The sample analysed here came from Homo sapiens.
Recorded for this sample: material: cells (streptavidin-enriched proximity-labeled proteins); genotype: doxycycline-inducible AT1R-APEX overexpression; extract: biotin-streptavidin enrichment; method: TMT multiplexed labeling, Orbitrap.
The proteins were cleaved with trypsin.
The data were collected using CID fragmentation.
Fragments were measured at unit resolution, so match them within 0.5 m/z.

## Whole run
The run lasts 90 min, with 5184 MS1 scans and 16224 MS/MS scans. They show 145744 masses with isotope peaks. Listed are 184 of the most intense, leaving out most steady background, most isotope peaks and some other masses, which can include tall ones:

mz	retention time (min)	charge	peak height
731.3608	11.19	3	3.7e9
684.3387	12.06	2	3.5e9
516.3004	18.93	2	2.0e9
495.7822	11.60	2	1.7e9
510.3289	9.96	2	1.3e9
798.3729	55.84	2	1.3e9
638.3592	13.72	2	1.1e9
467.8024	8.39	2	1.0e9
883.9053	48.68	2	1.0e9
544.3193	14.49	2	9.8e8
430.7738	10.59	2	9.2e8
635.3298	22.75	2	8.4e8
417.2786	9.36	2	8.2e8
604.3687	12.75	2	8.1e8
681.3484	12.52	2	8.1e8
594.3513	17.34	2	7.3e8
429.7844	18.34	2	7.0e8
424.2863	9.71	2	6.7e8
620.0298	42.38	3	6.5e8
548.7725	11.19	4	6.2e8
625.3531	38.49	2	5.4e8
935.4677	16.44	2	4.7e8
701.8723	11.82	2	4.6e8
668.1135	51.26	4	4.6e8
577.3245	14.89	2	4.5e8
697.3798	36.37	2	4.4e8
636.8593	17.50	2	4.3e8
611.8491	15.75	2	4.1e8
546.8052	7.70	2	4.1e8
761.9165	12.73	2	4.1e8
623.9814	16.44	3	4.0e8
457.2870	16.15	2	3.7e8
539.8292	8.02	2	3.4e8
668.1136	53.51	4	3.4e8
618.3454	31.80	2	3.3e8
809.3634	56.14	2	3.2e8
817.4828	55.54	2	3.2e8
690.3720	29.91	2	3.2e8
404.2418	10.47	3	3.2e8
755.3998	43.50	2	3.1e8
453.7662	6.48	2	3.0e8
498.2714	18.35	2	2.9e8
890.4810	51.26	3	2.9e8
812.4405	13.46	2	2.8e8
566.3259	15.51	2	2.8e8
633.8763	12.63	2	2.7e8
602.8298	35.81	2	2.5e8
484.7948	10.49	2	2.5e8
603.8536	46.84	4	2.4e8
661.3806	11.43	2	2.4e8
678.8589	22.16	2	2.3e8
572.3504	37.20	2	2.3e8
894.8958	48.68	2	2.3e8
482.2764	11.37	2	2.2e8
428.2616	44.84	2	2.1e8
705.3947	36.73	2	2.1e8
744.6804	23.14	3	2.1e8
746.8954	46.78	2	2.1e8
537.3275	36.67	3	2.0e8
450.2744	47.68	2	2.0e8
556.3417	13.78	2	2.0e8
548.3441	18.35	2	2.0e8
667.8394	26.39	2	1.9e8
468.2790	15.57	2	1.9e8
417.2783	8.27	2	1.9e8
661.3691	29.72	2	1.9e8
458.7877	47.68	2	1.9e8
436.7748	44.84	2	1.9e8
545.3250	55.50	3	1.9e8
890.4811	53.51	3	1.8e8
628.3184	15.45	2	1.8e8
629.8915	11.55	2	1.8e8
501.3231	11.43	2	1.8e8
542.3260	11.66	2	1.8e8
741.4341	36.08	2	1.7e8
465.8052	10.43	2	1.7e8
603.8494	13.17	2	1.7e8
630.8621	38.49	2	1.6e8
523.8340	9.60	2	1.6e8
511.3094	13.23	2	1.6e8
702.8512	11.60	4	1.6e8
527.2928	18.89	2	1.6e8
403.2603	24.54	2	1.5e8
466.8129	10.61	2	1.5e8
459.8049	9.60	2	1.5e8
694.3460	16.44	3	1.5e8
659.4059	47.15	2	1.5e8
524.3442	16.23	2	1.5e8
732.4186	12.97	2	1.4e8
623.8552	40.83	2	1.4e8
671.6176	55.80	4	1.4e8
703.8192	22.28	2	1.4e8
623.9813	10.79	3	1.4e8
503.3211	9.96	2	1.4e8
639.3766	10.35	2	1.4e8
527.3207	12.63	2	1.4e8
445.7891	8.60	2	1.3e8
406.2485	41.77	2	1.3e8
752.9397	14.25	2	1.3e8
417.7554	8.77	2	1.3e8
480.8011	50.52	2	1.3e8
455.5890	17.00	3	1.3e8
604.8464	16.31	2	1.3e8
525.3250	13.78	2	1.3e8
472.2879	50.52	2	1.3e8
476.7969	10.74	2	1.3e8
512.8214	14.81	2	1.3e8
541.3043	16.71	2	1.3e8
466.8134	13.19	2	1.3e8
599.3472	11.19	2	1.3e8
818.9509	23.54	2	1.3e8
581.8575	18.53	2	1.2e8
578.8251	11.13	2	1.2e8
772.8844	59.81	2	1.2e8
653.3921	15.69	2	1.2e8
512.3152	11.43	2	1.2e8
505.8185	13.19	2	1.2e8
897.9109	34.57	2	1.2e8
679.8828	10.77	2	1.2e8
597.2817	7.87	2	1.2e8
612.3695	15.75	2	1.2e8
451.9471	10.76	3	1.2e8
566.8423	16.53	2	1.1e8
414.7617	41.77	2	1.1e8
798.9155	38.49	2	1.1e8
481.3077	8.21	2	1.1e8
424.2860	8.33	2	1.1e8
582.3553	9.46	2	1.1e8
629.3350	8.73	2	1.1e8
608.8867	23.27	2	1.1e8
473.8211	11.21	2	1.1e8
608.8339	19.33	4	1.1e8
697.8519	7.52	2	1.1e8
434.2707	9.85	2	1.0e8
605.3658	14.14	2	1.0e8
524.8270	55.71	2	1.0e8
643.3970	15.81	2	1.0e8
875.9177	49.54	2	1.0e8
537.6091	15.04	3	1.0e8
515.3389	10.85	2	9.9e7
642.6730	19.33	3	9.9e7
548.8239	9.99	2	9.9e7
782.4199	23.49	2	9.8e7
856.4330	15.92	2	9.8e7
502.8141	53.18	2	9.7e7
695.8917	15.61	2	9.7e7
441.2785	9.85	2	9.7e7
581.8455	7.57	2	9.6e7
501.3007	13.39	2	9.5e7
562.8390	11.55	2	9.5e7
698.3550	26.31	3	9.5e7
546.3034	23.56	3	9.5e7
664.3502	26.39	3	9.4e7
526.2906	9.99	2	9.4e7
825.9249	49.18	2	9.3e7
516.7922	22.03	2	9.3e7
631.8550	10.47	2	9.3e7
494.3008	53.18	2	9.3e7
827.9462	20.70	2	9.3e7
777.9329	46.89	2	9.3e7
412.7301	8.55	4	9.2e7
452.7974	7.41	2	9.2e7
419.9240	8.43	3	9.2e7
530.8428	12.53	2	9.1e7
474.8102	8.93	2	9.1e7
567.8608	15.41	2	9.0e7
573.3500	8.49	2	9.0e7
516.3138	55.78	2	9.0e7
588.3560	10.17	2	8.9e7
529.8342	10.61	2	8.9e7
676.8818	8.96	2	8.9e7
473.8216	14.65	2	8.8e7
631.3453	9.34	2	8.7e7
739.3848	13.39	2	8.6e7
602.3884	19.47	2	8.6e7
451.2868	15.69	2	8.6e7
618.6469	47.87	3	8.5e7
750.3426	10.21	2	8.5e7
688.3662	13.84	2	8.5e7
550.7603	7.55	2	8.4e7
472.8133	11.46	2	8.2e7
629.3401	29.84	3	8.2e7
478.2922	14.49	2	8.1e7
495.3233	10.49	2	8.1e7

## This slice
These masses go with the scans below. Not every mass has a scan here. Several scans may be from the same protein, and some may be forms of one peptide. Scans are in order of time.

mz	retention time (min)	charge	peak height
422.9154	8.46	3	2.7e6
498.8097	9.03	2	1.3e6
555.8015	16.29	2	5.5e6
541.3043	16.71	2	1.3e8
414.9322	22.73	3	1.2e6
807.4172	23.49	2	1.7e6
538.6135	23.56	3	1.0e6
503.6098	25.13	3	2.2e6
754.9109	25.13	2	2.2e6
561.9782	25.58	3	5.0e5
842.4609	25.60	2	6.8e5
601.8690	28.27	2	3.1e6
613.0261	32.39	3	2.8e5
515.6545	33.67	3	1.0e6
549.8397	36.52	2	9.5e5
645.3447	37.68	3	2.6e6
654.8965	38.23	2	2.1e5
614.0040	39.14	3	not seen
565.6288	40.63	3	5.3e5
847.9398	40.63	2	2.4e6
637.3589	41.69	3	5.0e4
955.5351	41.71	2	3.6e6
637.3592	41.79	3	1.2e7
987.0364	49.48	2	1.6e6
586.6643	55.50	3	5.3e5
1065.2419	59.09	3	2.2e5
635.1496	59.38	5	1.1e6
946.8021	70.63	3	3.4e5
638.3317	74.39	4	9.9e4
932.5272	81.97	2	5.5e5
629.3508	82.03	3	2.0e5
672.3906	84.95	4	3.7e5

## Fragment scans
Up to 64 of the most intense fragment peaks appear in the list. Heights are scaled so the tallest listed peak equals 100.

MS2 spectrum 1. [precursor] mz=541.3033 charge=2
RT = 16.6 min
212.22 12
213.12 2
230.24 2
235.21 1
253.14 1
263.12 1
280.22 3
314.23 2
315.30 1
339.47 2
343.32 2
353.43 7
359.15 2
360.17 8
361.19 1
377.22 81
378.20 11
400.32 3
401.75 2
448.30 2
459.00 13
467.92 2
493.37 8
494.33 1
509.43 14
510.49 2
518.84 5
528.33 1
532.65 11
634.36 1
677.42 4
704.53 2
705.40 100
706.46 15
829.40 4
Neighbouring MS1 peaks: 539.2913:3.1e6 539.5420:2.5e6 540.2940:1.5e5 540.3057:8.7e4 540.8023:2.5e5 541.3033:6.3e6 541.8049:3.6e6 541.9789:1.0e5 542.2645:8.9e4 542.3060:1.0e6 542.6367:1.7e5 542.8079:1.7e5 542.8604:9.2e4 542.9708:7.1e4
Annotation: y2 +NF (280.22) | y3 +P (377.22) | b2 +[TMT6plex]-IG (400.32) | b5 +HPA (705.40) | b5++ (353.43) | b7++ +PN (459.00) | y3-H2O (359.15) | y3-NH3 (360.17) | a3 (509.43) | a5 (677.42) | precursor-H2O++ (532.65) | y3-NH3 isotope (361.19) | y3 isotope (378.20) | b5 isotope (706.46)
Match: [TMT6plex]-IGHPAPNF [0.99]
Source protein: Peroxiredoxin-1 (PRDX1, Q06830)

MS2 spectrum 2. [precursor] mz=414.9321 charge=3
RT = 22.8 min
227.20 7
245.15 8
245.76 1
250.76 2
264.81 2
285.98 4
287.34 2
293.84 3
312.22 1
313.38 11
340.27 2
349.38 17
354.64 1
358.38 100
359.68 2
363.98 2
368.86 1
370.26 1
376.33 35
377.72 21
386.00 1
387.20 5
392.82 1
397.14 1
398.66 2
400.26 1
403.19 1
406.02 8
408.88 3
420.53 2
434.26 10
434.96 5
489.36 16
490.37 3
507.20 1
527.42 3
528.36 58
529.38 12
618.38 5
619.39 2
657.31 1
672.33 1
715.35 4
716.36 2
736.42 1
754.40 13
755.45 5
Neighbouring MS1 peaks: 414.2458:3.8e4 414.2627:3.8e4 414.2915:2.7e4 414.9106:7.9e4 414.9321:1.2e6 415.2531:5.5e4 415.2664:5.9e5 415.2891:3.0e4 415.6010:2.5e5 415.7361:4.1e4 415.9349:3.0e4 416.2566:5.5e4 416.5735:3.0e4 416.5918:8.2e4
Annotation: y1 +K[TMT6plex] (376.33) | y2 +I (489.36) | y2++ (245.15) | y3 +E (618.38) | y4 +P (715.35) | y4++ (358.38) | b3 +[TMT6plex]-GQI (528.36) | b4++ +P (313.38) | b5 +E (754.40) | b5++ (377.72) | b6++ +I (434.26) | y4-H2O++ (349.38) | a2 (387.20) | y2 isotope (490.37) | b3 isotope (529.38) | y3 isotope (619.39) | y4 isotope (716.36) | b5 isotope (755.45)
Match: [TMT6plex]-GQIPEIK[TMT6plex] [0.95]
Source protein: Prefoldin subunit 3 (VBP1, P61758)

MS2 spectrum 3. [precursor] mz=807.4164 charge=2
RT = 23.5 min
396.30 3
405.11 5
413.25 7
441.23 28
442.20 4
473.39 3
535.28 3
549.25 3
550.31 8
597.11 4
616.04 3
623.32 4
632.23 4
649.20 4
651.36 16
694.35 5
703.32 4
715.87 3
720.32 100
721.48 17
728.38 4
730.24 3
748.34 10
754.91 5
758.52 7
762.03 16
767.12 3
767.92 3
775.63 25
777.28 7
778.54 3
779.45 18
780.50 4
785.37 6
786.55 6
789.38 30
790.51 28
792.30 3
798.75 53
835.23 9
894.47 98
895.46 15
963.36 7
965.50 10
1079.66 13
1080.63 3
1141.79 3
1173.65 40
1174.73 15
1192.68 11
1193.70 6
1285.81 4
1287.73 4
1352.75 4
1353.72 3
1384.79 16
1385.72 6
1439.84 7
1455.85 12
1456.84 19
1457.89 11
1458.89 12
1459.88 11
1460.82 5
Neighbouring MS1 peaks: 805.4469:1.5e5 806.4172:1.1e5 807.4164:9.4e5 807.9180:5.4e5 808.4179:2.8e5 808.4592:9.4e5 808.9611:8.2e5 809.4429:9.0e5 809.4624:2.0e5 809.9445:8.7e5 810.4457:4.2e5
Annotation: y4 (535.28) | y5 +N (649.20) | y6 +A (720.32) | y7 +D (835.23) | y8 +Q (963.36) | y10 +PL (1173.65) | y11 +N (1287.73) | b2 +[TMT6plex]-PN (441.23) | b4 +PL (651.36) | b5 +Q (779.45) | b6 +D (894.47) | b7 +A (965.50) | b8 +N (1079.66) | b9 +L (1192.68) | b10 +C[Carbamidomethyl] (1352.75) | b11 +S (1439.84) | y3-NH3 (405.11) | y5-NH3 (632.23) | y6-NH3 (703.32) | a2 (413.25) | a4 (623.32) | precursor-H2O++ (798.75) | b2 isotope (442.20) | y6 isotope (721.48) | b5 isotope (780.50) | b6 isotope (895.46) | b8 isotope (1080.63) | y10 isotope (1174.73) | b9 isotope (1193.70) | b10 isotope (1353.72)
Match: [TMT6plex]-PNPLQDANLC[Carbamidomethyl]SR [0.99]
Source protein: ATP-binding cassette sub-family C member 4 (ABCC4, O15439)

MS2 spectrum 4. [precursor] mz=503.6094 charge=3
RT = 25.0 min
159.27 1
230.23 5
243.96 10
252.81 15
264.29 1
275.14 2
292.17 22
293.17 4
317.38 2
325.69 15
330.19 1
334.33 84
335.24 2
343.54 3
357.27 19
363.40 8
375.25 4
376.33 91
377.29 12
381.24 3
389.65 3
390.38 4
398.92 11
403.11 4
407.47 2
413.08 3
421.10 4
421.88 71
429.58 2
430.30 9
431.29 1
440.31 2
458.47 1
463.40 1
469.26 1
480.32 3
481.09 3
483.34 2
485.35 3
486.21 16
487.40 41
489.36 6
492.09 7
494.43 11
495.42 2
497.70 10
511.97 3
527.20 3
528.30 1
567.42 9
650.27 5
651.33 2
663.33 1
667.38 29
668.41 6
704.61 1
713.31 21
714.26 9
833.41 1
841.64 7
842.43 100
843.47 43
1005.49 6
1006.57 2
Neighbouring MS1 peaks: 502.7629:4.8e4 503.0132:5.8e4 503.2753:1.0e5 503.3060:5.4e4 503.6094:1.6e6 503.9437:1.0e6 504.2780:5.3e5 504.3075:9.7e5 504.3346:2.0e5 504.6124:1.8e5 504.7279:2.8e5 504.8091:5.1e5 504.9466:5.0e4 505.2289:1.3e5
Annotation: y1 +K[TMT6plex] (376.33) | y2++ +Q (252.81) | y3 +Y (667.38) | y3++ (334.33) | y4++ +E (398.92) | b2 +[TMT6plex]-EA (430.30) | b3 +P (527.20) | b4 +W (713.31) | b4++ (357.27) | b5 +E (842.43) | b5++ (421.88) | b6 +Y (1005.49) | b7++ +Q (567.42) | y3-NH3 (650.27) | b6-H2O++ (494.43) | precursor-H2O+++ (497.70) | y1 isotope (377.29) | b2 isotope (431.29) | y3-NH3 isotope (651.33) | y3 isotope (668.41) | b4 isotope (714.26) | b5 isotope (843.47) | b6 isotope (1006.57)
Match: [TMT6plex]-EAPWEYQK[TMT6plex] [0.99]
Source protein: ATP-binding cassette sub-family C member 4 (ABCC4, O15439)

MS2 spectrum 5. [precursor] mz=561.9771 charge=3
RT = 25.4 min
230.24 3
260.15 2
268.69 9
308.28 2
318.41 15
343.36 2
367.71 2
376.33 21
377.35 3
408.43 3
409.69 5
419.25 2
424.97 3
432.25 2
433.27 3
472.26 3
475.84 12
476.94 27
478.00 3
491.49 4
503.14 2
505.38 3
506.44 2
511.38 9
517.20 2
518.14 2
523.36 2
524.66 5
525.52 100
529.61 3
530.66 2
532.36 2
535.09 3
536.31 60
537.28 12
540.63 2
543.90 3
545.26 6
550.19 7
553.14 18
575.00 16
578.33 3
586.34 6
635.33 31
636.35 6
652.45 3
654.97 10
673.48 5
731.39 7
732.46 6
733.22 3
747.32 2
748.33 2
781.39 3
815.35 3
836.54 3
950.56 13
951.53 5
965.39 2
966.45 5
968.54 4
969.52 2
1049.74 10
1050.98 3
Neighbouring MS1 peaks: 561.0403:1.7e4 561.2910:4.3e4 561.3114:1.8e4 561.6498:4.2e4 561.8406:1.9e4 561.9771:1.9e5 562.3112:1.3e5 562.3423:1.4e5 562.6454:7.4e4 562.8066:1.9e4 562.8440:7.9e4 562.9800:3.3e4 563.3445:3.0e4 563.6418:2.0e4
Annotation: y1 +K[TMT6plex] (376.33) | y2 +C[Carbamidomethyl] (536.31) | y2++ (268.69) | y3 +V (635.33) | y3++ (318.41) | y5++ +NV (424.97) | b3 +[TMT6plex]-QDI (586.34) | b4 +S (673.48) | b5 +Y (836.54) | b6 +N (950.56) | b6++ (475.84) | b7 +V (1049.74) | b7++ (525.52) | b8++ +V (575.00) | b9++ or y9-H2O++ (654.97) | y1 isotope (377.35) | y2 isotope (537.28) | y3 isotope (636.35) | b6 isotope (951.53)
Match: [TMT6plex]-QDISYNVVC[Carbamidomethyl]K[TMT6plex] [0.99]
Source protein: Ephrin type-A receptor 4 (EPHA4, P54764)

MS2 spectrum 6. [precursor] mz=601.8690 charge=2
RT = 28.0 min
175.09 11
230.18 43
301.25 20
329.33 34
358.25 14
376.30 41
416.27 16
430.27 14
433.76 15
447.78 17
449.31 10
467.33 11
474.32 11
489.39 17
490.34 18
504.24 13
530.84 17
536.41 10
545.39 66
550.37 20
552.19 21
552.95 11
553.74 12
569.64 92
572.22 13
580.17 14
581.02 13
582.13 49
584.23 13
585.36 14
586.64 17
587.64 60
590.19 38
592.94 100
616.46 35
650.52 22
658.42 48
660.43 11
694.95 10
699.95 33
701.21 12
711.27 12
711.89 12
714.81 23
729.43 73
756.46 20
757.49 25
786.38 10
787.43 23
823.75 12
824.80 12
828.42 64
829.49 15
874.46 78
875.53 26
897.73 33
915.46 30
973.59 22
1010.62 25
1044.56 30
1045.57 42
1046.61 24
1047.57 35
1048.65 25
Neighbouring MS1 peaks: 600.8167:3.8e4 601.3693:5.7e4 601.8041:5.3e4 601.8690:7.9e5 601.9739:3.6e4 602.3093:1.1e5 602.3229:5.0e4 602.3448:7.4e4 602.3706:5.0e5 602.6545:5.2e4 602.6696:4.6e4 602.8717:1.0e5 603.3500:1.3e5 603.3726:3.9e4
Annotation: y1 +R (175.09) | y4 +VSI (474.32) | y5 +I (587.64) | y6 +A (658.42) | y7 +E (787.43) | y8 +S (874.46) | b1 +[TMT6plex]-V (329.33) | b2 +S (416.27) | b3 +E (545.39) | b4 +A (616.46) | b5 +I (729.43) | b6 +V (828.42) | b7 +S (915.46) | y3-NH3 (358.25) | b8-H2O (1010.62) | a1 (301.25) | precursor-H2O++ (592.94) | b6 isotope (829.49) | y8 isotope (875.53)
Match: [TMT6plex]-VSEAIVSIR [0.99]
Source protein: ATP-binding cassette sub-family C member 4 (ABCC4, O15439)

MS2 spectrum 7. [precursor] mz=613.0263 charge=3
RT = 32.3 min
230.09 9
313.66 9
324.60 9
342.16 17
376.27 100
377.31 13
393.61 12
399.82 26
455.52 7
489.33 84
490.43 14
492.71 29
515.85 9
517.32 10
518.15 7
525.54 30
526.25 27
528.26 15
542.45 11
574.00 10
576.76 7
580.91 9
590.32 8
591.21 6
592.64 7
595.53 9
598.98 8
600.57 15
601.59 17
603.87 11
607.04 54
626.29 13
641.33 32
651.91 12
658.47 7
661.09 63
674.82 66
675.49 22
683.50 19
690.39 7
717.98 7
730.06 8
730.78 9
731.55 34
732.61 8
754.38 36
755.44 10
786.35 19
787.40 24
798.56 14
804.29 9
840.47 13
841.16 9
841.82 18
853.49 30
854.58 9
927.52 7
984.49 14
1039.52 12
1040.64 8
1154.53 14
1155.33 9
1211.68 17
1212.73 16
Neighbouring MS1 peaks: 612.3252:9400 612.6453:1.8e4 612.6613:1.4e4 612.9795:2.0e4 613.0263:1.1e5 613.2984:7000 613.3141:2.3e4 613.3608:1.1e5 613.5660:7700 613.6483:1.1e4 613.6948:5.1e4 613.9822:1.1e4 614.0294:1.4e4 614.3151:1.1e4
Annotation: y1 +K[TMT6plex] (376.27) | y2 +I (489.33) | y3 +H (626.29) | y3++ (313.66) | y4 +G (683.50) | y4++ (342.16) | y5 +D (798.56) | y6 +E (927.52) | y7 +G (984.49) | y7++ (492.71) | y8++ +V (542.45) | y9++ +L (598.98) | b3 +[TMT6plex]-PSN (528.26) | b4 +L (641.33) | b5 +L (754.38) | b6 +V (853.49) | b8 +GE (1039.52) | b9 +D (1154.53) | b10 +G (1211.68) | b11++ +H (674.82) | b12++ +I (731.55) | y5++ or y9+++ (399.82) | precursor-H2O+++ (607.04) | y1 isotope (377.31) | y2 isotope (490.43) | b5 isotope (755.44) | b6 isotope (854.58) | b8 isotope (1040.64) | b9 isotope (1155.33) | b10 isotope (1212.73)
Match: [TMT6plex]-PSNLLVGEDGHIK[TMT6plex] [0.99]
Source protein: Calcium/calmodulin-dependent protein kinase kinase 2 (CAMKK2, Q96RR4)

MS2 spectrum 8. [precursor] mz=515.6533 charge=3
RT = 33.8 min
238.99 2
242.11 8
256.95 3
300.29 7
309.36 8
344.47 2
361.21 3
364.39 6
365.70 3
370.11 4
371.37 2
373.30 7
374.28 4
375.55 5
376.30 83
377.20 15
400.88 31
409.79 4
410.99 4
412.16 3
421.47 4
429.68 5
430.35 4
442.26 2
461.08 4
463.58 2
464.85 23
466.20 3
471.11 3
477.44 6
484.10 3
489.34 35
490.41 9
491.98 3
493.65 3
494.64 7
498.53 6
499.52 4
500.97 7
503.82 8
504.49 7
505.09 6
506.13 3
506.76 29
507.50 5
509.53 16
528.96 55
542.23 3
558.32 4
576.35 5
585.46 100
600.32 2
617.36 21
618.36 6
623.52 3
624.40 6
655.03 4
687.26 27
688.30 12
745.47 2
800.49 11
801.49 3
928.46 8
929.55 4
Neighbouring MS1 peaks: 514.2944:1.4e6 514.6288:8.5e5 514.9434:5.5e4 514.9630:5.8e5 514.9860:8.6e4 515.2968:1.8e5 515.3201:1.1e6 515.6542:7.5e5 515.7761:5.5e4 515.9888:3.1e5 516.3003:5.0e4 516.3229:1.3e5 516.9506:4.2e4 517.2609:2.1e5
Annotation: y1 +K[TMT6plex] (376.30) | y2 +L (489.34) | y3 +Q (617.36) | y3++ (309.36) | y4 +Q (745.47) | y4++ (373.30) | b3 +[TMT6plex]-SQL (558.32) | b4 +E (687.26) | b5 +L (800.49) | b5++ (400.88) | b6 +Q (928.46) | b6++ (464.85) | b7++ +Q (528.96) | b8++ +L (585.46) | y3-NH3 (600.32) | precursor-H2O+++ (509.53) | y1 isotope (377.20) | y2 isotope (490.41) | y3 isotope (618.36) | b4 isotope (688.30) | b5 isotope (801.49) | b6 isotope (929.55)
Match: [TMT6plex]-SQLELQQLK[TMT6plex] [0.99]
Source protein: Breast cancer anti-estrogen resistance protein 1 (BCAR1, P56945)

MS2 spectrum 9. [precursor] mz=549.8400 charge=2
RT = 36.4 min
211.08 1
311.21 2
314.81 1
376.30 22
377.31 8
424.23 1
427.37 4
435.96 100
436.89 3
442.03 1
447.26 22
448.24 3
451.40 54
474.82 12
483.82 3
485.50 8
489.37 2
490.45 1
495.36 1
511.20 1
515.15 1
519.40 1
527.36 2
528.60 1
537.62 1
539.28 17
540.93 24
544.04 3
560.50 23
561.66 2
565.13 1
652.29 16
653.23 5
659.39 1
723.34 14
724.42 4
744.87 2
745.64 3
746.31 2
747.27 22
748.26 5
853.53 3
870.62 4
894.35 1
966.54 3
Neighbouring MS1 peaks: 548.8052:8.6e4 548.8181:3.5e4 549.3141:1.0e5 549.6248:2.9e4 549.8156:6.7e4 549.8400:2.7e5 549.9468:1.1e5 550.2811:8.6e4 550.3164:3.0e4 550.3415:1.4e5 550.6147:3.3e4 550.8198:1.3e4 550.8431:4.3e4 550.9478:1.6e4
Annotation: y1 +K[TMT6plex] (376.30) | y2 +A (447.26) | y3 +L (560.50) | y6 +PNV (870.62) | y6++ (435.96) | y7++ +V (485.50) | b5 (539.28) | b6 +L (652.29) | b7 +A (723.34) | y6-NH3 (853.53) | precursor-H2O++ (540.93) | y1 isotope (377.31) | y2 isotope (448.24) | y3 isotope (561.66) | b6 isotope (653.23) | b7 isotope (724.42)
Match: [Acetyl]-SVPNVLAK[TMT6plex] [0.90]
Source protein: a variant or close relative of Breast cancer anti-estrogen resistance protein 1 (BCAR1, P56945)

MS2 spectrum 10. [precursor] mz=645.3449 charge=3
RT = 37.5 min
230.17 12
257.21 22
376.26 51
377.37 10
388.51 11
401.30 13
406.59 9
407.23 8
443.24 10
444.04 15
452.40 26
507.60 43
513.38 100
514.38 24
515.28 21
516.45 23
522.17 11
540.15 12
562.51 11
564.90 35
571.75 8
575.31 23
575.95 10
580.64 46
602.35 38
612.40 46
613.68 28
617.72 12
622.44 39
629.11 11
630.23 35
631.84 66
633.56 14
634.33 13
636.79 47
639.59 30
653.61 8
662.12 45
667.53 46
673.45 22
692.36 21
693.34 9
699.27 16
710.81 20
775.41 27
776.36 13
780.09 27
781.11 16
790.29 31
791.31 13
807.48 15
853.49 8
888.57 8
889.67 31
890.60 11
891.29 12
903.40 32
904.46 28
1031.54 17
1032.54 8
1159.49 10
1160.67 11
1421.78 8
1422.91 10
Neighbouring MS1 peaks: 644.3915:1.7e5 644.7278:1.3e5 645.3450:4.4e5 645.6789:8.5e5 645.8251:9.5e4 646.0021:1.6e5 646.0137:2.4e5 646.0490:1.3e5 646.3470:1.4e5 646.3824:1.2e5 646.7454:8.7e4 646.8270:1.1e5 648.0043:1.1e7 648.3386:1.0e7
Annotation: y1 +K[TMT6plex] (376.26) | y2 +H (513.38) | y2++ (257.21) | y3 +V (612.40) | y4 +Y (775.41) | y9++ (710.81) | b4 (630.23) | b5 +C[Carbamidomethyl] (790.29) | b8 +LQQ (1159.49) | b8++ (580.64) | b9++ +Y (662.12) | b10 +V (1421.78) | b11++ +H (780.09) | b6++ or y5++ (452.40) | y6++ or b7++ (516.45) | y5 or b6 (903.40) | y6 or b7 (1031.54) | precursor-H2O+++ (639.59) | y1 isotope (377.37) | y2 isotope (514.38) | y4 isotope (776.36) | b5 isotope (791.31)
Match: [TMT6plex]-GLDDC[Carbamidomethyl]LQQYVHK[TMT6plex] [0.99]
Source protein: CNK3/IPCEF1 fusion protein (CNK3/IPCEF1, G9CGD6) (or a close relative)

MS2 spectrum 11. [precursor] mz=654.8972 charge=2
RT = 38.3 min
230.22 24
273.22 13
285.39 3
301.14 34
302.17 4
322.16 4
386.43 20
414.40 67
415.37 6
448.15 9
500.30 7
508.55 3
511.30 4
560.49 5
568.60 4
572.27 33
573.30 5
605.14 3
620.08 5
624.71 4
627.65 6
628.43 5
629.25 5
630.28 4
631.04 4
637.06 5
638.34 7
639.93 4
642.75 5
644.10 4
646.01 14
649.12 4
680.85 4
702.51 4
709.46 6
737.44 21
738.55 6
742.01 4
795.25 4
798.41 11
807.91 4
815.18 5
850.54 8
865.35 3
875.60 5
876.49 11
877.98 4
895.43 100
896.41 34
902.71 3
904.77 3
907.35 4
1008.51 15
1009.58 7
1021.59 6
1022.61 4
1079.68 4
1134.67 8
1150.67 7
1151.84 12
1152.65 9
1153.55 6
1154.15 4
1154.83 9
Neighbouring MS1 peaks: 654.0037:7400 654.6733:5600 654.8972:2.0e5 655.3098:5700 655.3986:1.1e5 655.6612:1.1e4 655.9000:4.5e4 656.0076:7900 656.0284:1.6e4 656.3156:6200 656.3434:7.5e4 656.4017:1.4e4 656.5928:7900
Annotation: y5 (572.27) | y7 +PE (798.41) | y8 +P (895.43) | y8++ (448.15) | y9 +L (1008.51) | b1 +[TMT6plex]-A (301.14) | b2 +L (414.40) | b3 +P (511.30) | b5 +PE (737.44) | b6 +L (850.54) | b8 +GN (1021.59) | b9 +L (1134.67) | a1 (273.22) | a5 (709.46) | precursor-H2O++ (646.01) | b2 isotope (415.37) | y5 isotope (573.30) | b5 isotope (738.55) | y8 isotope (896.41) | y9 isotope (1009.58) | b8 isotope (1022.61)
Match: [TMT6plex]-ALPPELGNLR [0.99]
Source protein: Protein scribble homolog (SCRIB, Q14160)

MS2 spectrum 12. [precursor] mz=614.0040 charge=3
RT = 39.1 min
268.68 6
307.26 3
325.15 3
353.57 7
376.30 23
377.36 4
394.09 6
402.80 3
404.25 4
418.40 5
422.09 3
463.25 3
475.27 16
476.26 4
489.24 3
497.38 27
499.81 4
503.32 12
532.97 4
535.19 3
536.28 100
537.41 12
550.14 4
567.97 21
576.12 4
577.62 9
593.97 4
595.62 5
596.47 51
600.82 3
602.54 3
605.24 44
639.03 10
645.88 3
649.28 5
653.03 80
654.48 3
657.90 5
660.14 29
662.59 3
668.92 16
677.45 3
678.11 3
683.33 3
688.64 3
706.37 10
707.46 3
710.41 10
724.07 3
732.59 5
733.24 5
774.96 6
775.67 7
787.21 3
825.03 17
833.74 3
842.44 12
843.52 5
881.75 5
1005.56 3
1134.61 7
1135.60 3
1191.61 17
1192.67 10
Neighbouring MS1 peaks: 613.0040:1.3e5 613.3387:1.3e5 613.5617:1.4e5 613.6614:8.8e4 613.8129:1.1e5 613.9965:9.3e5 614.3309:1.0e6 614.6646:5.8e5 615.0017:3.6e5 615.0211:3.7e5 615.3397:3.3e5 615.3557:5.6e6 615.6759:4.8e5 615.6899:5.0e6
Annotation: y1 +K[TMT6plex] (376.30) | y2 +C[Carbamidomethyl] (536.28) | y2++ (268.68) | y3 +I (649.28) | y3++ (325.15) | y4 +G (706.37) | y5++ +E (418.40) | y6++ +Y (499.81) | b5 (842.44) | b6 +Y (1005.56) | b6++ (503.32) | b7 +E (1134.61) | b7++ (567.97) | b8 +G (1191.61) | b8++ (596.47) | b9++ +I (653.03) | y1 isotope (377.36) | y2 isotope (537.41) | y4 isotope (707.46) | b5 isotope (843.52) | b7 isotope (1135.60) | b8 isotope (1192.67)
Match: [TMT6plex]-LIQEEYEGIC[Carbamidomethyl]K[TMT6plex] [0.99]
Source protein: Phospholipid-transporting ATPase IH (ATP11A, P98196)

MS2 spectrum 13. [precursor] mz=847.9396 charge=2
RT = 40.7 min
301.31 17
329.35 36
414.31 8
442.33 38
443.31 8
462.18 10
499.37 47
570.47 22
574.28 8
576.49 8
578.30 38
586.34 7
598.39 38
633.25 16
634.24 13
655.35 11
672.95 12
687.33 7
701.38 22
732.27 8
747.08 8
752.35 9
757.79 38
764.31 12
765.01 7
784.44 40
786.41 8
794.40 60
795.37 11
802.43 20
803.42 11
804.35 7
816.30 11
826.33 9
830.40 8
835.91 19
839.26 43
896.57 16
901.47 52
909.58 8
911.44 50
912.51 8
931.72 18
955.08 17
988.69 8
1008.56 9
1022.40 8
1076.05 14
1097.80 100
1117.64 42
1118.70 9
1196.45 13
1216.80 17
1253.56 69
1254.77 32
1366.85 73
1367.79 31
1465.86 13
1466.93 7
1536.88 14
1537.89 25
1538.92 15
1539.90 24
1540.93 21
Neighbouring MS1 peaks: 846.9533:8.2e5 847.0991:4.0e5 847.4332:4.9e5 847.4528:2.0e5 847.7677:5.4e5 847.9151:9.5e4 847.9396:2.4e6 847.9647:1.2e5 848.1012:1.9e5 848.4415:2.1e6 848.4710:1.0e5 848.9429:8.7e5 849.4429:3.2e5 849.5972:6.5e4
Annotation: y5 (578.30) | y7 +GE (764.31) | y8 +F (911.44) | y11 +VGE (1196.45) | y12 +G (1253.56) | y13 +I (1366.85) | b1 +[TMT6plex]-V (329.35) | b2 +I (442.33) | b3 +G (499.37) | b4 +V (598.39) | b5 +G (655.35) | b6 +E (784.44) | b7 +F (931.72) | b8 +G (988.69) | b9 +E (1117.64) | b10 +V (1216.80) | y4-NH3 (462.18) | y9-H2O (1022.40) | a1 (301.31) | a2 (414.31) | a4 (570.47) | precursor-H2O++ (839.26) | b2 isotope (443.31) | y8 isotope (912.51) | b9 isotope (1118.70) | y13 isotope (1367.79)
Match: [TMT6plex]-VIGVGEFGEVC[Carbamidomethyl]SGR [0.99]
Source protein: Ephrin type-A receptor 4 (EPHA4, P54764)

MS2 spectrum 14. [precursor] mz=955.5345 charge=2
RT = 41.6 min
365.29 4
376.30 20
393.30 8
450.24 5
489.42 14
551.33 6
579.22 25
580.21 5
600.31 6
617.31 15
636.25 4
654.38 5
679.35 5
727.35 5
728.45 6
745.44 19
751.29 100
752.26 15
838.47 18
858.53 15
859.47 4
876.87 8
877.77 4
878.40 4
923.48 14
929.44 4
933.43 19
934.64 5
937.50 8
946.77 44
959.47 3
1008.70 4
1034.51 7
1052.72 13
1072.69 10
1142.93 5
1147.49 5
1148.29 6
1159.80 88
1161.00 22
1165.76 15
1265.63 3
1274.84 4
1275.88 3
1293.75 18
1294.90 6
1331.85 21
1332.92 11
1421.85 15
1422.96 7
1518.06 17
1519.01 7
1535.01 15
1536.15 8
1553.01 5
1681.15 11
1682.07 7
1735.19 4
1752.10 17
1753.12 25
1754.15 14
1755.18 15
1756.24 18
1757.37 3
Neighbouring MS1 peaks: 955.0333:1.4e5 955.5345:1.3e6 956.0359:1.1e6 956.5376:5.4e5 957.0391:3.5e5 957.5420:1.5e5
Annotation: y1 +K[TMT6plex] (376.30) | y2 +L (489.42) | y3 +Q (617.31) | y4 +Q (745.44) | y5 +L (858.53) | y7 +LT (1072.69) | y8 +S (1159.80) | y9 +D (1274.84) | y10 +G (1331.85) | y12 +GE (1518.06) | b1 +[TMT6plex]-Y (393.30) | b2 +G (450.24) | b3 +E (579.22) | b4 +G (636.25) | b5 +D (751.29) | b6 +S (838.47) | b8 +LT (1052.72) | b9 +L (1165.76) | b10 +Q (1293.75) | b11 +Q (1421.85) | b12 +L (1535.01) | y4-NH3 (728.45) | b7-H2O (933.43) | b8-H2O (1034.51) | b9-H2O (1147.49) | a1 (365.29) | a3 (551.33) | a7 (923.48) | a10 (1265.63) | precursor-H2O++ (946.77) | b3 isotope (580.21) | b5 isotope (752.26) | y5 isotope (859.47) | y8 isotope (1161.00) | b10 isotope (1294.90) | y10 isotope (1332.92) | b11 isotope (1422.96) | y12 isotope (1519.01) | b12 isotope (1536.15)
Match: [TMT6plex]-YGEGDSLTLQQLK[TMT6plex] [0.99]
Source protein: Metal cation symporter ZIP14 (SLC39A14, Q15043)

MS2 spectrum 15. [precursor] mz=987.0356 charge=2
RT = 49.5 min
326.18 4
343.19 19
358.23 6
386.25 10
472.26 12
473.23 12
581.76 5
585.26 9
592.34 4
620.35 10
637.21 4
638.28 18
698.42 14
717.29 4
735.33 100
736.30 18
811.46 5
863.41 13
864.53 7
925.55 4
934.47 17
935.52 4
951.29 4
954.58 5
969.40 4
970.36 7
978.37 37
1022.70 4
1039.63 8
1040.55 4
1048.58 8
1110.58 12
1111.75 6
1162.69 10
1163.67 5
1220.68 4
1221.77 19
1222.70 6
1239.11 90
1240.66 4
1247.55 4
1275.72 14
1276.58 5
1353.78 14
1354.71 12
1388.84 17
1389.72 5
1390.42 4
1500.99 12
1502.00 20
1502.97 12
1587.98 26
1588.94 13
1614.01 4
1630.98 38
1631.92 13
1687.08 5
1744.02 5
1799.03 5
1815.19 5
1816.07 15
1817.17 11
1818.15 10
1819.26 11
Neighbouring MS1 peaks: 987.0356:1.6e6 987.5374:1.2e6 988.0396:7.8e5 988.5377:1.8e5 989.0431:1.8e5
Annotation: y3 +PAR (343.19) | y4 +E (472.26) | y5 +I (585.26) | y6 +L (698.42) | y7 +L (811.46) | y8 +N (925.55) | y9 +N (1039.63) | y10 +A (1110.58) | y11 +Q (1239.11) | y12 +D (1353.78) | y13 +F (1500.99) | y14 +S (1587.98) | y15 +V (1687.08) | b2 +[TMT6plex]-GV (386.25) | b3 +S (473.23) | b4 +F (620.35) | b5 +D (735.33) | b6 +Q (863.41) | b7 +A (934.47) | b8 +N (1048.58) | b9 +N (1162.69) | b10 +L (1275.72) | b11 +L (1388.84) | b12 +I (1502.00) | b13 +E (1630.98) | b15 +PA (1799.03) | y3-NH3 (326.18) | y9-NH3 (1022.70) | y11-H2O (1220.68) | y11-NH3 (1221.77) | b5-H2O (717.29) | b13-NH3 (1614.01) | a2 (358.23) | a4 (592.34) | precursor-H2O++ (978.37) | b5 isotope (736.30) | b6 isotope (864.53) | b7 isotope (935.52) | y9 isotope (1040.55) | y10 isotope (1111.75) | b9 isotope (1163.67) | y11-NH3 isotope (1222.70) | b10 isotope (1276.58) | y12 isotope (1354.71) | b11 isotope (1389.72) | b12 isotope (1502.97) | y14 isotope (1588.94) | b13 isotope (1631.92)
Match: [TMT6plex]-GVSFDQANNLLIEPAR [0.99]
Source protein: Protein scribble homolog (SCRIB, Q14160)

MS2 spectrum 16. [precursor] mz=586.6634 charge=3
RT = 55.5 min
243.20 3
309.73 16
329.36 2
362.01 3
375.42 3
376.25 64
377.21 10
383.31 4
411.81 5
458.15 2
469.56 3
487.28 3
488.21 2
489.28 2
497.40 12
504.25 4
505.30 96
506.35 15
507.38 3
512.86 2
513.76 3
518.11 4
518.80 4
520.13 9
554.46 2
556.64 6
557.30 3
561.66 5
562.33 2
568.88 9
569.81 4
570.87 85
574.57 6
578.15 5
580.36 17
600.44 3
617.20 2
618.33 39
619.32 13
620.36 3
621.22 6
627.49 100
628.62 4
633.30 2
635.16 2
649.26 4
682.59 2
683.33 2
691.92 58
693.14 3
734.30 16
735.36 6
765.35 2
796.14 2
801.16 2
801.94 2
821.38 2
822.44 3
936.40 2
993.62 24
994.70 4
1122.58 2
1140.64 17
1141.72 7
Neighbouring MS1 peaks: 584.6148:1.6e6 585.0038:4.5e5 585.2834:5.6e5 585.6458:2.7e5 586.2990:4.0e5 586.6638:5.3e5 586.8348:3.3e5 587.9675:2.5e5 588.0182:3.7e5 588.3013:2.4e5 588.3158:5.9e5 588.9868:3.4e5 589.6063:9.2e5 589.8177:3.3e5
Annotation: y1 +K[TMT6plex] (376.25) | y2 +E (505.30) | y3 +L (618.33) | y3++ (309.73) | y4 +F (765.35) | y5 +G (822.44) | y7++ +SD (512.86) | b1 +[TMT6plex]-V (329.36) | b2 +E (458.15) | b3 +Y (621.22) | b4 +L (734.30) | b5 +S (821.38) | b6 +D (936.40) | b7 +G (993.62) | b7++ (497.40) | b8 +F (1140.64) | b8++ (570.87) | b9++ +L (627.49) | b10++ +E (691.92) | y2-H2O (487.28) | y3-H2O (600.44) | y1 isotope (377.21) | y2 isotope (506.35) | y3 isotope (619.32) | b4 isotope (735.36) | b7 isotope (994.70) | b8 isotope (1141.72)
Match: [TMT6plex]-VEYLSDGFLEK[TMT6plex] [0.99]
Source protein: Unconventional myosin-Vb (MYO5B, Q9ULV0)

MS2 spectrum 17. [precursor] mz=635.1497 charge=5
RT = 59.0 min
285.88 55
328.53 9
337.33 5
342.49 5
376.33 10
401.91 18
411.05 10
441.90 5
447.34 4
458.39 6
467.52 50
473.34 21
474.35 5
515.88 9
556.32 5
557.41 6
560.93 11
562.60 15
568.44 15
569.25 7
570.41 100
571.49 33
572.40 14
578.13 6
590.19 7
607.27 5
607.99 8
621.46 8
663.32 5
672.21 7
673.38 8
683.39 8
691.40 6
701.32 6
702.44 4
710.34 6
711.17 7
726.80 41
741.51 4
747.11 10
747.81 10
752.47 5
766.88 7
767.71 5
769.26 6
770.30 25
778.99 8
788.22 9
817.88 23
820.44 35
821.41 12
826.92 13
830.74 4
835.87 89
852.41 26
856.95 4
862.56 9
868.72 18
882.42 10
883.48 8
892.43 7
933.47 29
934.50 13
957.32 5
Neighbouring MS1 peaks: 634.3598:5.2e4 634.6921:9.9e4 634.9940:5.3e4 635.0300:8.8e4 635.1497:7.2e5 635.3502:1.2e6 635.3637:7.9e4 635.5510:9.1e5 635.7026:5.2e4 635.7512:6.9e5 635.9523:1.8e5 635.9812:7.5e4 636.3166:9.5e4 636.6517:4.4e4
Annotation: y1 +K[TMT6plex] (376.33) | y2 +P (473.34) | y3 +P (570.41) | y3++ (285.88) | y4 +L (683.39) | y9++ (621.46) | y12++ +SPL (770.30) | b5 (691.40) | b7 +EL (933.47) | b12++ (766.88) | b5-H2O (673.38) | b6 or y13++ (820.44) | y2 isotope (474.35) | y3 isotope (571.49) | b7 isotope (934.50)
Match: [TMT6plex]-ATSTTELPPEYLTSPLSQQSQLPPK[TMT6plex] [0.99]
Source protein: Hepatocyte growth factor-regulated tyrosine kinase substrate (HGS, O14964)

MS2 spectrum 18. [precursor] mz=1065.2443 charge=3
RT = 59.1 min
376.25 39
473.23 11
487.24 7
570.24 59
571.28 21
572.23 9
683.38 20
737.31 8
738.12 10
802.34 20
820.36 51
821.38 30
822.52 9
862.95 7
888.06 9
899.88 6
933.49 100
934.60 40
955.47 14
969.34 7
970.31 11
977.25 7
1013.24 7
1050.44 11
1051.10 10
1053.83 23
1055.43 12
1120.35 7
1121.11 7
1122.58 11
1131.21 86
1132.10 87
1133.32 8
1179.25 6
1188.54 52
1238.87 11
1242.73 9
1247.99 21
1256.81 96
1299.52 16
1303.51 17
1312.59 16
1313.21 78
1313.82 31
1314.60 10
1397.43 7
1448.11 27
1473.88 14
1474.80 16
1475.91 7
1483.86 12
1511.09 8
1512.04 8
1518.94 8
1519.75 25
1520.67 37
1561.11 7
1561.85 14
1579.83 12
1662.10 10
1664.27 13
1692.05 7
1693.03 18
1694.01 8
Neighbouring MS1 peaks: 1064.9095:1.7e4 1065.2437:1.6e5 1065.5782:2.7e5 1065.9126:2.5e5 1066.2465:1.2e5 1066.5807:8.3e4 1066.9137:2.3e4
Annotation: none made
Match: none found

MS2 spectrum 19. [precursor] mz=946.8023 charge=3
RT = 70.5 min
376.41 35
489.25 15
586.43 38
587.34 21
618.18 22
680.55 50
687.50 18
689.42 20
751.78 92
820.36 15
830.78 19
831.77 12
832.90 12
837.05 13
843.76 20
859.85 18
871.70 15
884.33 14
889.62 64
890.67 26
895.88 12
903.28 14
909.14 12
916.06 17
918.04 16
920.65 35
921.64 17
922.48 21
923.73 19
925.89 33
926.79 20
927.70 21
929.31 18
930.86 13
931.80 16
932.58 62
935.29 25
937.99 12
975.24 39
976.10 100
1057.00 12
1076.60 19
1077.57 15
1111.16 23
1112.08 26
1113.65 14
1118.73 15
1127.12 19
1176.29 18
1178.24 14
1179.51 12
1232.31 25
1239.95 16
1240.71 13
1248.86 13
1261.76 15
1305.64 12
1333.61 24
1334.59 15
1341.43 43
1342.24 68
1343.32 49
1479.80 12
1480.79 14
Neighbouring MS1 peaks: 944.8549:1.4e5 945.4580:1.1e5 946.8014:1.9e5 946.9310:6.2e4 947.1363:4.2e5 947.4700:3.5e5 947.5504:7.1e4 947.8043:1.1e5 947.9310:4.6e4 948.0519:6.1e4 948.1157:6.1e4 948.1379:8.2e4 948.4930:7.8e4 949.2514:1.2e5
Annotation: y1 +K[TMT6plex] (376.41) | y3 +PI (586.43) | y4 +T (687.50) | y6 +TT (889.62) | y8 +SD[Cation:Na] (1113.65) | y10++ +VF (680.55) | y18++ (1111.16) | y20++ +QE (1239.95) | b2 +[TMT6plex]-MQ (489.25) | b4 +EA (689.42) | b5 +M (820.36) | b11 (1479.80) | b15++ (975.24) | b17++ +TT (1076.60) | b18++ +T (1127.12) | b20++ +PI (1232.31) | y6 isotope (890.67) | b11 isotope (1480.79)
Match: [TMT6plex]-MQEAMTQEVSDVFSDTTTPIK[TMT6plex] plus a sodium ion in place of a proton (+21.982 Da), site not determined [0.90]
Source protein: Vinculin (VCL, P18206)

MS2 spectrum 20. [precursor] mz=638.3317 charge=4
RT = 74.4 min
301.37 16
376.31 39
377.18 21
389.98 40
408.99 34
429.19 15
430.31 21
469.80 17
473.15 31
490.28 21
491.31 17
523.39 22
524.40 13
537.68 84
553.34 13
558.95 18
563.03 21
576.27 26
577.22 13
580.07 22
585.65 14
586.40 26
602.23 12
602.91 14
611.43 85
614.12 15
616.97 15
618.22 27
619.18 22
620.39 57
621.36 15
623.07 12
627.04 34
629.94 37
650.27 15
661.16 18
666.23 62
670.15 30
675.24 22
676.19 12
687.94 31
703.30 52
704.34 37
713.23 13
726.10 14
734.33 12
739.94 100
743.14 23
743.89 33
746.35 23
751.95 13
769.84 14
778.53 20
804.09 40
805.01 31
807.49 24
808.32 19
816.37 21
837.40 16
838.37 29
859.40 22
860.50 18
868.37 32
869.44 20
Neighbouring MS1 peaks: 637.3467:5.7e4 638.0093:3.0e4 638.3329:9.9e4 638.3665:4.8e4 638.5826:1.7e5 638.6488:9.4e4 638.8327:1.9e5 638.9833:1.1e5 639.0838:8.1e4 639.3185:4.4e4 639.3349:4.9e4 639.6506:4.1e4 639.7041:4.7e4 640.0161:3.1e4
Annotation: y4 (490.28) | y5 +Q (618.22) | y6 +Q (746.35) | y7 +L (859.40) | y11++ (666.23) | y13++ +EF (804.09) | y14++ +Q (868.37) | b5 (703.30) | b6 +L (816.37)
Match: [TMT6plex]-IGSSELQEFC[Carbamidomethyl]PTILQQLDSR [0.99]
Source protein: Metal cation symporter ZIP14 (SLC39A14, Q15043)

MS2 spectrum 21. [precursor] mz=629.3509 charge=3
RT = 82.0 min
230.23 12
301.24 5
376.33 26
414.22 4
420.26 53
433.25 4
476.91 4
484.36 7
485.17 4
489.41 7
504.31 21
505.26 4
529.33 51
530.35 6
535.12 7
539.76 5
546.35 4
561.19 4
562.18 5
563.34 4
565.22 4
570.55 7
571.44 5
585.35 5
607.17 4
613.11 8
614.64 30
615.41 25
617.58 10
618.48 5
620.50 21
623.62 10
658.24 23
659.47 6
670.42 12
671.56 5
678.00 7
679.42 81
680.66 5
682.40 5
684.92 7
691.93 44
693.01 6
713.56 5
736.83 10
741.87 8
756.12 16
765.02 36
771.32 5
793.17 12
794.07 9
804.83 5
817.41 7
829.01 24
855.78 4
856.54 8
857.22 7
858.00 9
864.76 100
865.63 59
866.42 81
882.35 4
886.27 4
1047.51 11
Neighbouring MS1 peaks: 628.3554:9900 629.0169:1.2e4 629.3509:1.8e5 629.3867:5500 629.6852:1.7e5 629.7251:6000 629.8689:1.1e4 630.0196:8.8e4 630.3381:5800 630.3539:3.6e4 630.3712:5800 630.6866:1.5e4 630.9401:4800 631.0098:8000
Annotation: y1 +K[TMT6plex] (376.33) | y2 +Q (504.31) | y5 +AIE (817.41) | y8++ +LFE[Cation:Na] (614.64) | y9++ +E (679.42) | y10++ +D (736.83) | y11++ +L (793.17) | b1 +[TMT6plex]-A (301.24) | b2 +L (414.22) | b3 +D (529.33) | b4 +E (658.24) | b5 +L (771.32) | b10++ (691.93) | b11++ +Q (756.12) | y9-H2O++ (670.42) | precursor-H2O+++ (623.62) | y2 isotope (505.26) | b3 isotope (530.35)
Match: [TMT6plex]-ALDELFEAIEQK[TMT6plex] with a sodium ion in place of a proton (+21.982 Da); the site is not settled [0.90]
Source protein: Inverted formin-2 (INF2, Q27J81)

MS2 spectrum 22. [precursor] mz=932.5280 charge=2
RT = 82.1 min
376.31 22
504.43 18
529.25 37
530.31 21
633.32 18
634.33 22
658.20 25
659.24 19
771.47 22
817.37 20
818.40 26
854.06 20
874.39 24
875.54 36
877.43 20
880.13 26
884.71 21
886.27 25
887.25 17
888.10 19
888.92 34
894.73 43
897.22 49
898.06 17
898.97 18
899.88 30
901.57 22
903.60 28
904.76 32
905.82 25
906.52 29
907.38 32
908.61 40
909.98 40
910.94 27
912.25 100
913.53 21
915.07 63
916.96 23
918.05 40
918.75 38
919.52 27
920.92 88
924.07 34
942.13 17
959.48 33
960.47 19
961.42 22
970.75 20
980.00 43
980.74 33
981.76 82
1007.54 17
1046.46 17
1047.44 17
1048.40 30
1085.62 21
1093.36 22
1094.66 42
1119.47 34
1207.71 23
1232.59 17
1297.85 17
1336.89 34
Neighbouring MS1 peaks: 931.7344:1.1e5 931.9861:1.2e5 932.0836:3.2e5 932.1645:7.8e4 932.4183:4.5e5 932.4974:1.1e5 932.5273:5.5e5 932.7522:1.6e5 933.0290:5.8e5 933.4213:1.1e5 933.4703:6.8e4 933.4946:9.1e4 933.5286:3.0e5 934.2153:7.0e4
Compared with scan 21, the neutral mass is about 21.99 Da lighter. Recurring here: scan 21's b3, b4, b5, y1, y2 and y5.
Annotation: y1 +K[TMT6plex] (376.31) | y2 +Q (504.43) | y3 +E (633.32) | y5 +AI (817.37) | y7 +FE (1093.36) | b3 +[TMT6plex]-ALD (529.25) | b4 +E (658.20) | b5 +L (771.47) | b7 +FE (1047.44)
Match: [TMT6plex]-ALDELFEAIEQK[TMT6plex] [0.90]
Source protein: Inverted formin-2 (INF2, Q27J81)

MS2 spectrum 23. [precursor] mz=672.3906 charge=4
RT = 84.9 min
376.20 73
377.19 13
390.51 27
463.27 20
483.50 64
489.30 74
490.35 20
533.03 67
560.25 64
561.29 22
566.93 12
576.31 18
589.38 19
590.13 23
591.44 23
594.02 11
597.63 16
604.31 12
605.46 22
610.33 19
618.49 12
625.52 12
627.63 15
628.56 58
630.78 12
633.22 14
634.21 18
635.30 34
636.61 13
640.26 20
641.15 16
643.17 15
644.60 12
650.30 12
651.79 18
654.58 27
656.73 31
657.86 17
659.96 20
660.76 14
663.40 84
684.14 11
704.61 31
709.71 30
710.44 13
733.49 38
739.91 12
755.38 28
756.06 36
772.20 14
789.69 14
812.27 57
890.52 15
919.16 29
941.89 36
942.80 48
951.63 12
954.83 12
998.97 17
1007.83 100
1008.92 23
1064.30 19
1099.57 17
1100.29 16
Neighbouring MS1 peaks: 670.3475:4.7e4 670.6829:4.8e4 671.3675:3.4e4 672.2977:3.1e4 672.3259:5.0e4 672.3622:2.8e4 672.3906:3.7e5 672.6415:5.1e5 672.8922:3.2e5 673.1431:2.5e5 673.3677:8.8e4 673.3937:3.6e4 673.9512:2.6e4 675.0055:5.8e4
Annotation: y1 +K[TMT6plex] (376.20) | y2 +I (489.30) | y3 +A (560.25) | y12++ (755.38) | y13++ +L (812.27) | y15++ +DV (919.16) | y16++ +A (954.83) | b7++ (483.50) | b8++ +V (533.03) | b9++ +L (589.38) | b11++ +TE (704.61) | b12++ +A (739.91) | b13++ +V (789.69) | b17++ (1007.83) | b19++ +LA (1099.57) | y10++ or b10++ (640.26) | b18++ or b8 (1064.30) | y1 isotope (377.19) | y2 isotope (490.35) | y3 isotope (561.29)
Match: [TMT6plex]-VHAELADVLTEAVVDSILAIK[TMT6plex] with a sodium ion in place of a proton (+21.982 Da) (unlocalised) [0.90]
Source protein: T-complex protein 1 subunit zeta (CCT6A, P40227)

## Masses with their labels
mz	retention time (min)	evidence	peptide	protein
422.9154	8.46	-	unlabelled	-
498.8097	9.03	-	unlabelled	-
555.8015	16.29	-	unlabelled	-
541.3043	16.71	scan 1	[TMT6plex]-IGHPAPNF	PRDX1
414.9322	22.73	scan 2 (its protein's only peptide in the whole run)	[TMT6plex]-GQIPEIK[TMT6plex]	VBP1 (rests on one peptide)
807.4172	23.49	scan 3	[TMT6plex]-PNPLQDANLC[Carbamidomethyl]SR	ABCC4
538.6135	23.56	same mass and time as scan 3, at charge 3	[TMT6plex]-PNPLQDANLC[Carbamidomethyl]SR	ABCC4
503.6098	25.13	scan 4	[TMT6plex]-EAPWEYQK[TMT6plex]	ABCC4
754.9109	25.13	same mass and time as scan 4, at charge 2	[TMT6plex]-EAPWEYQK[TMT6plex]	ABCC4
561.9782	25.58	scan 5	[TMT6plex]-QDISYNVVC[Carbamidomethyl]K[TMT6plex]	EPHA4
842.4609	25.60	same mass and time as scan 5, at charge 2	[TMT6plex]-QDISYNVVC[Carbamidomethyl]K[TMT6plex]	EPHA4
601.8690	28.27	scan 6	[TMT6plex]-VSEAIVSIR	ABCC4
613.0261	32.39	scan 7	[TMT6plex]-PSNLLVGEDGHIK[TMT6plex]	CAMKK2
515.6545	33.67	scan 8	[TMT6plex]-SQLELQQLK[TMT6plex]	BCAR1
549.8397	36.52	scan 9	[Acetyl]-SVPNVLAK[TMT6plex]	a variant or close relative of BCAR1
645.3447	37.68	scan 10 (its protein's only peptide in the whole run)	[TMT6plex]-GLDDC[Carbamidomethyl]LQQYVHK[TMT6plex]	CNK3/IPCEF1 (or a close relative) (rests on one peptide)
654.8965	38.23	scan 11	[TMT6plex]-ALPPELGNLR	SCRIB
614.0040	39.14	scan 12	[TMT6plex]-LIQEEYEGIC[Carbamidomethyl]K[TMT6plex]	ATP11A
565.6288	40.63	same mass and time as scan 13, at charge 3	[TMT6plex]-VIGVGEFGEVC[Carbamidomethyl]SGR	EPHA4
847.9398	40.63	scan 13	[TMT6plex]-VIGVGEFGEVC[Carbamidomethyl]SGR	EPHA4
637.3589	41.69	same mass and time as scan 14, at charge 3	[TMT6plex]-YGEGDSLTLQQLK[TMT6plex]	SLC39A14
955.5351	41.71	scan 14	[TMT6plex]-YGEGDSLTLQQLK[TMT6plex]	SLC39A14
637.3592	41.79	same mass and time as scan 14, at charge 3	[TMT6plex]-YGEGDSLTLQQLK[TMT6plex]	SLC39A14
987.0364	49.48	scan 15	[TMT6plex]-GVSFDQANNLLIEPAR	SCRIB
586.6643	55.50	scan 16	[TMT6plex]-VEYLSDGFLEK[TMT6plex]	MYO5B
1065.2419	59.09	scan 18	unlabelled	-
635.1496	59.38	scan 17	[TMT6plex]-ATSTTELPPEYLTSPLSQQSQLPPK[TMT6plex]	HGS
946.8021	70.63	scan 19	[TMT6plex]-MQEAMTQEVSDVFSDTTTPIK[TMT6plex] with a sodium ion in place of a proton (+21.982 Da) (unlocalised)	VCL
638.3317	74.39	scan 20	[TMT6plex]-IGSSELQEFC[Carbamidomethyl]PTILQQLDSR	SLC39A14
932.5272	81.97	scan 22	[TMT6plex]-ALDELFEAIEQK[TMT6plex]	INF2
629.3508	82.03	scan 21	[TMT6plex]-ALDELFEAIEQK[TMT6plex] and a sodium ion in place of a proton (+21.982 Da), position not fixed by the fragments	INF2
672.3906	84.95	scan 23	[TMT6plex]-VHAELADVLTEAVVDSILAIK[TMT6plex], carrying a sodium ion in place of a proton (+21.982 Da) at an undetermined site	CCT6A

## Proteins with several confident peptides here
- Scans 3, 4 and 6: 3 peptides of ATP-binding cassette sub-family C member 4 (ABCC4, O15439). These scans cover residues 10-21, 376-384 and 1022-1029 of its 1325 residues.
- Scans 5 and 13: 2 peptides of Ephrin type-A receptor 4 (EPHA4, P54764). These scans cover residues 358-367 and 626-639 of its 986 residues.
- Scans 8 and 9: 2 peptides of Breast cancer anti-estrogen resistance protein 1 (BCAR1, P56945) or of its close relatives.
- Scans 11 and 15: 2 peptides of Protein scribble homolog (SCRIB, Q14160). These scans cover residues 211-220 and 706-721 of its 1655 residues.
- Scans 14 and 20: 2 peptides of Metal cation symporter ZIP14 (SLC39A14, Q15043). These scans cover residues 51-63 and 109-128 of its 492 residues.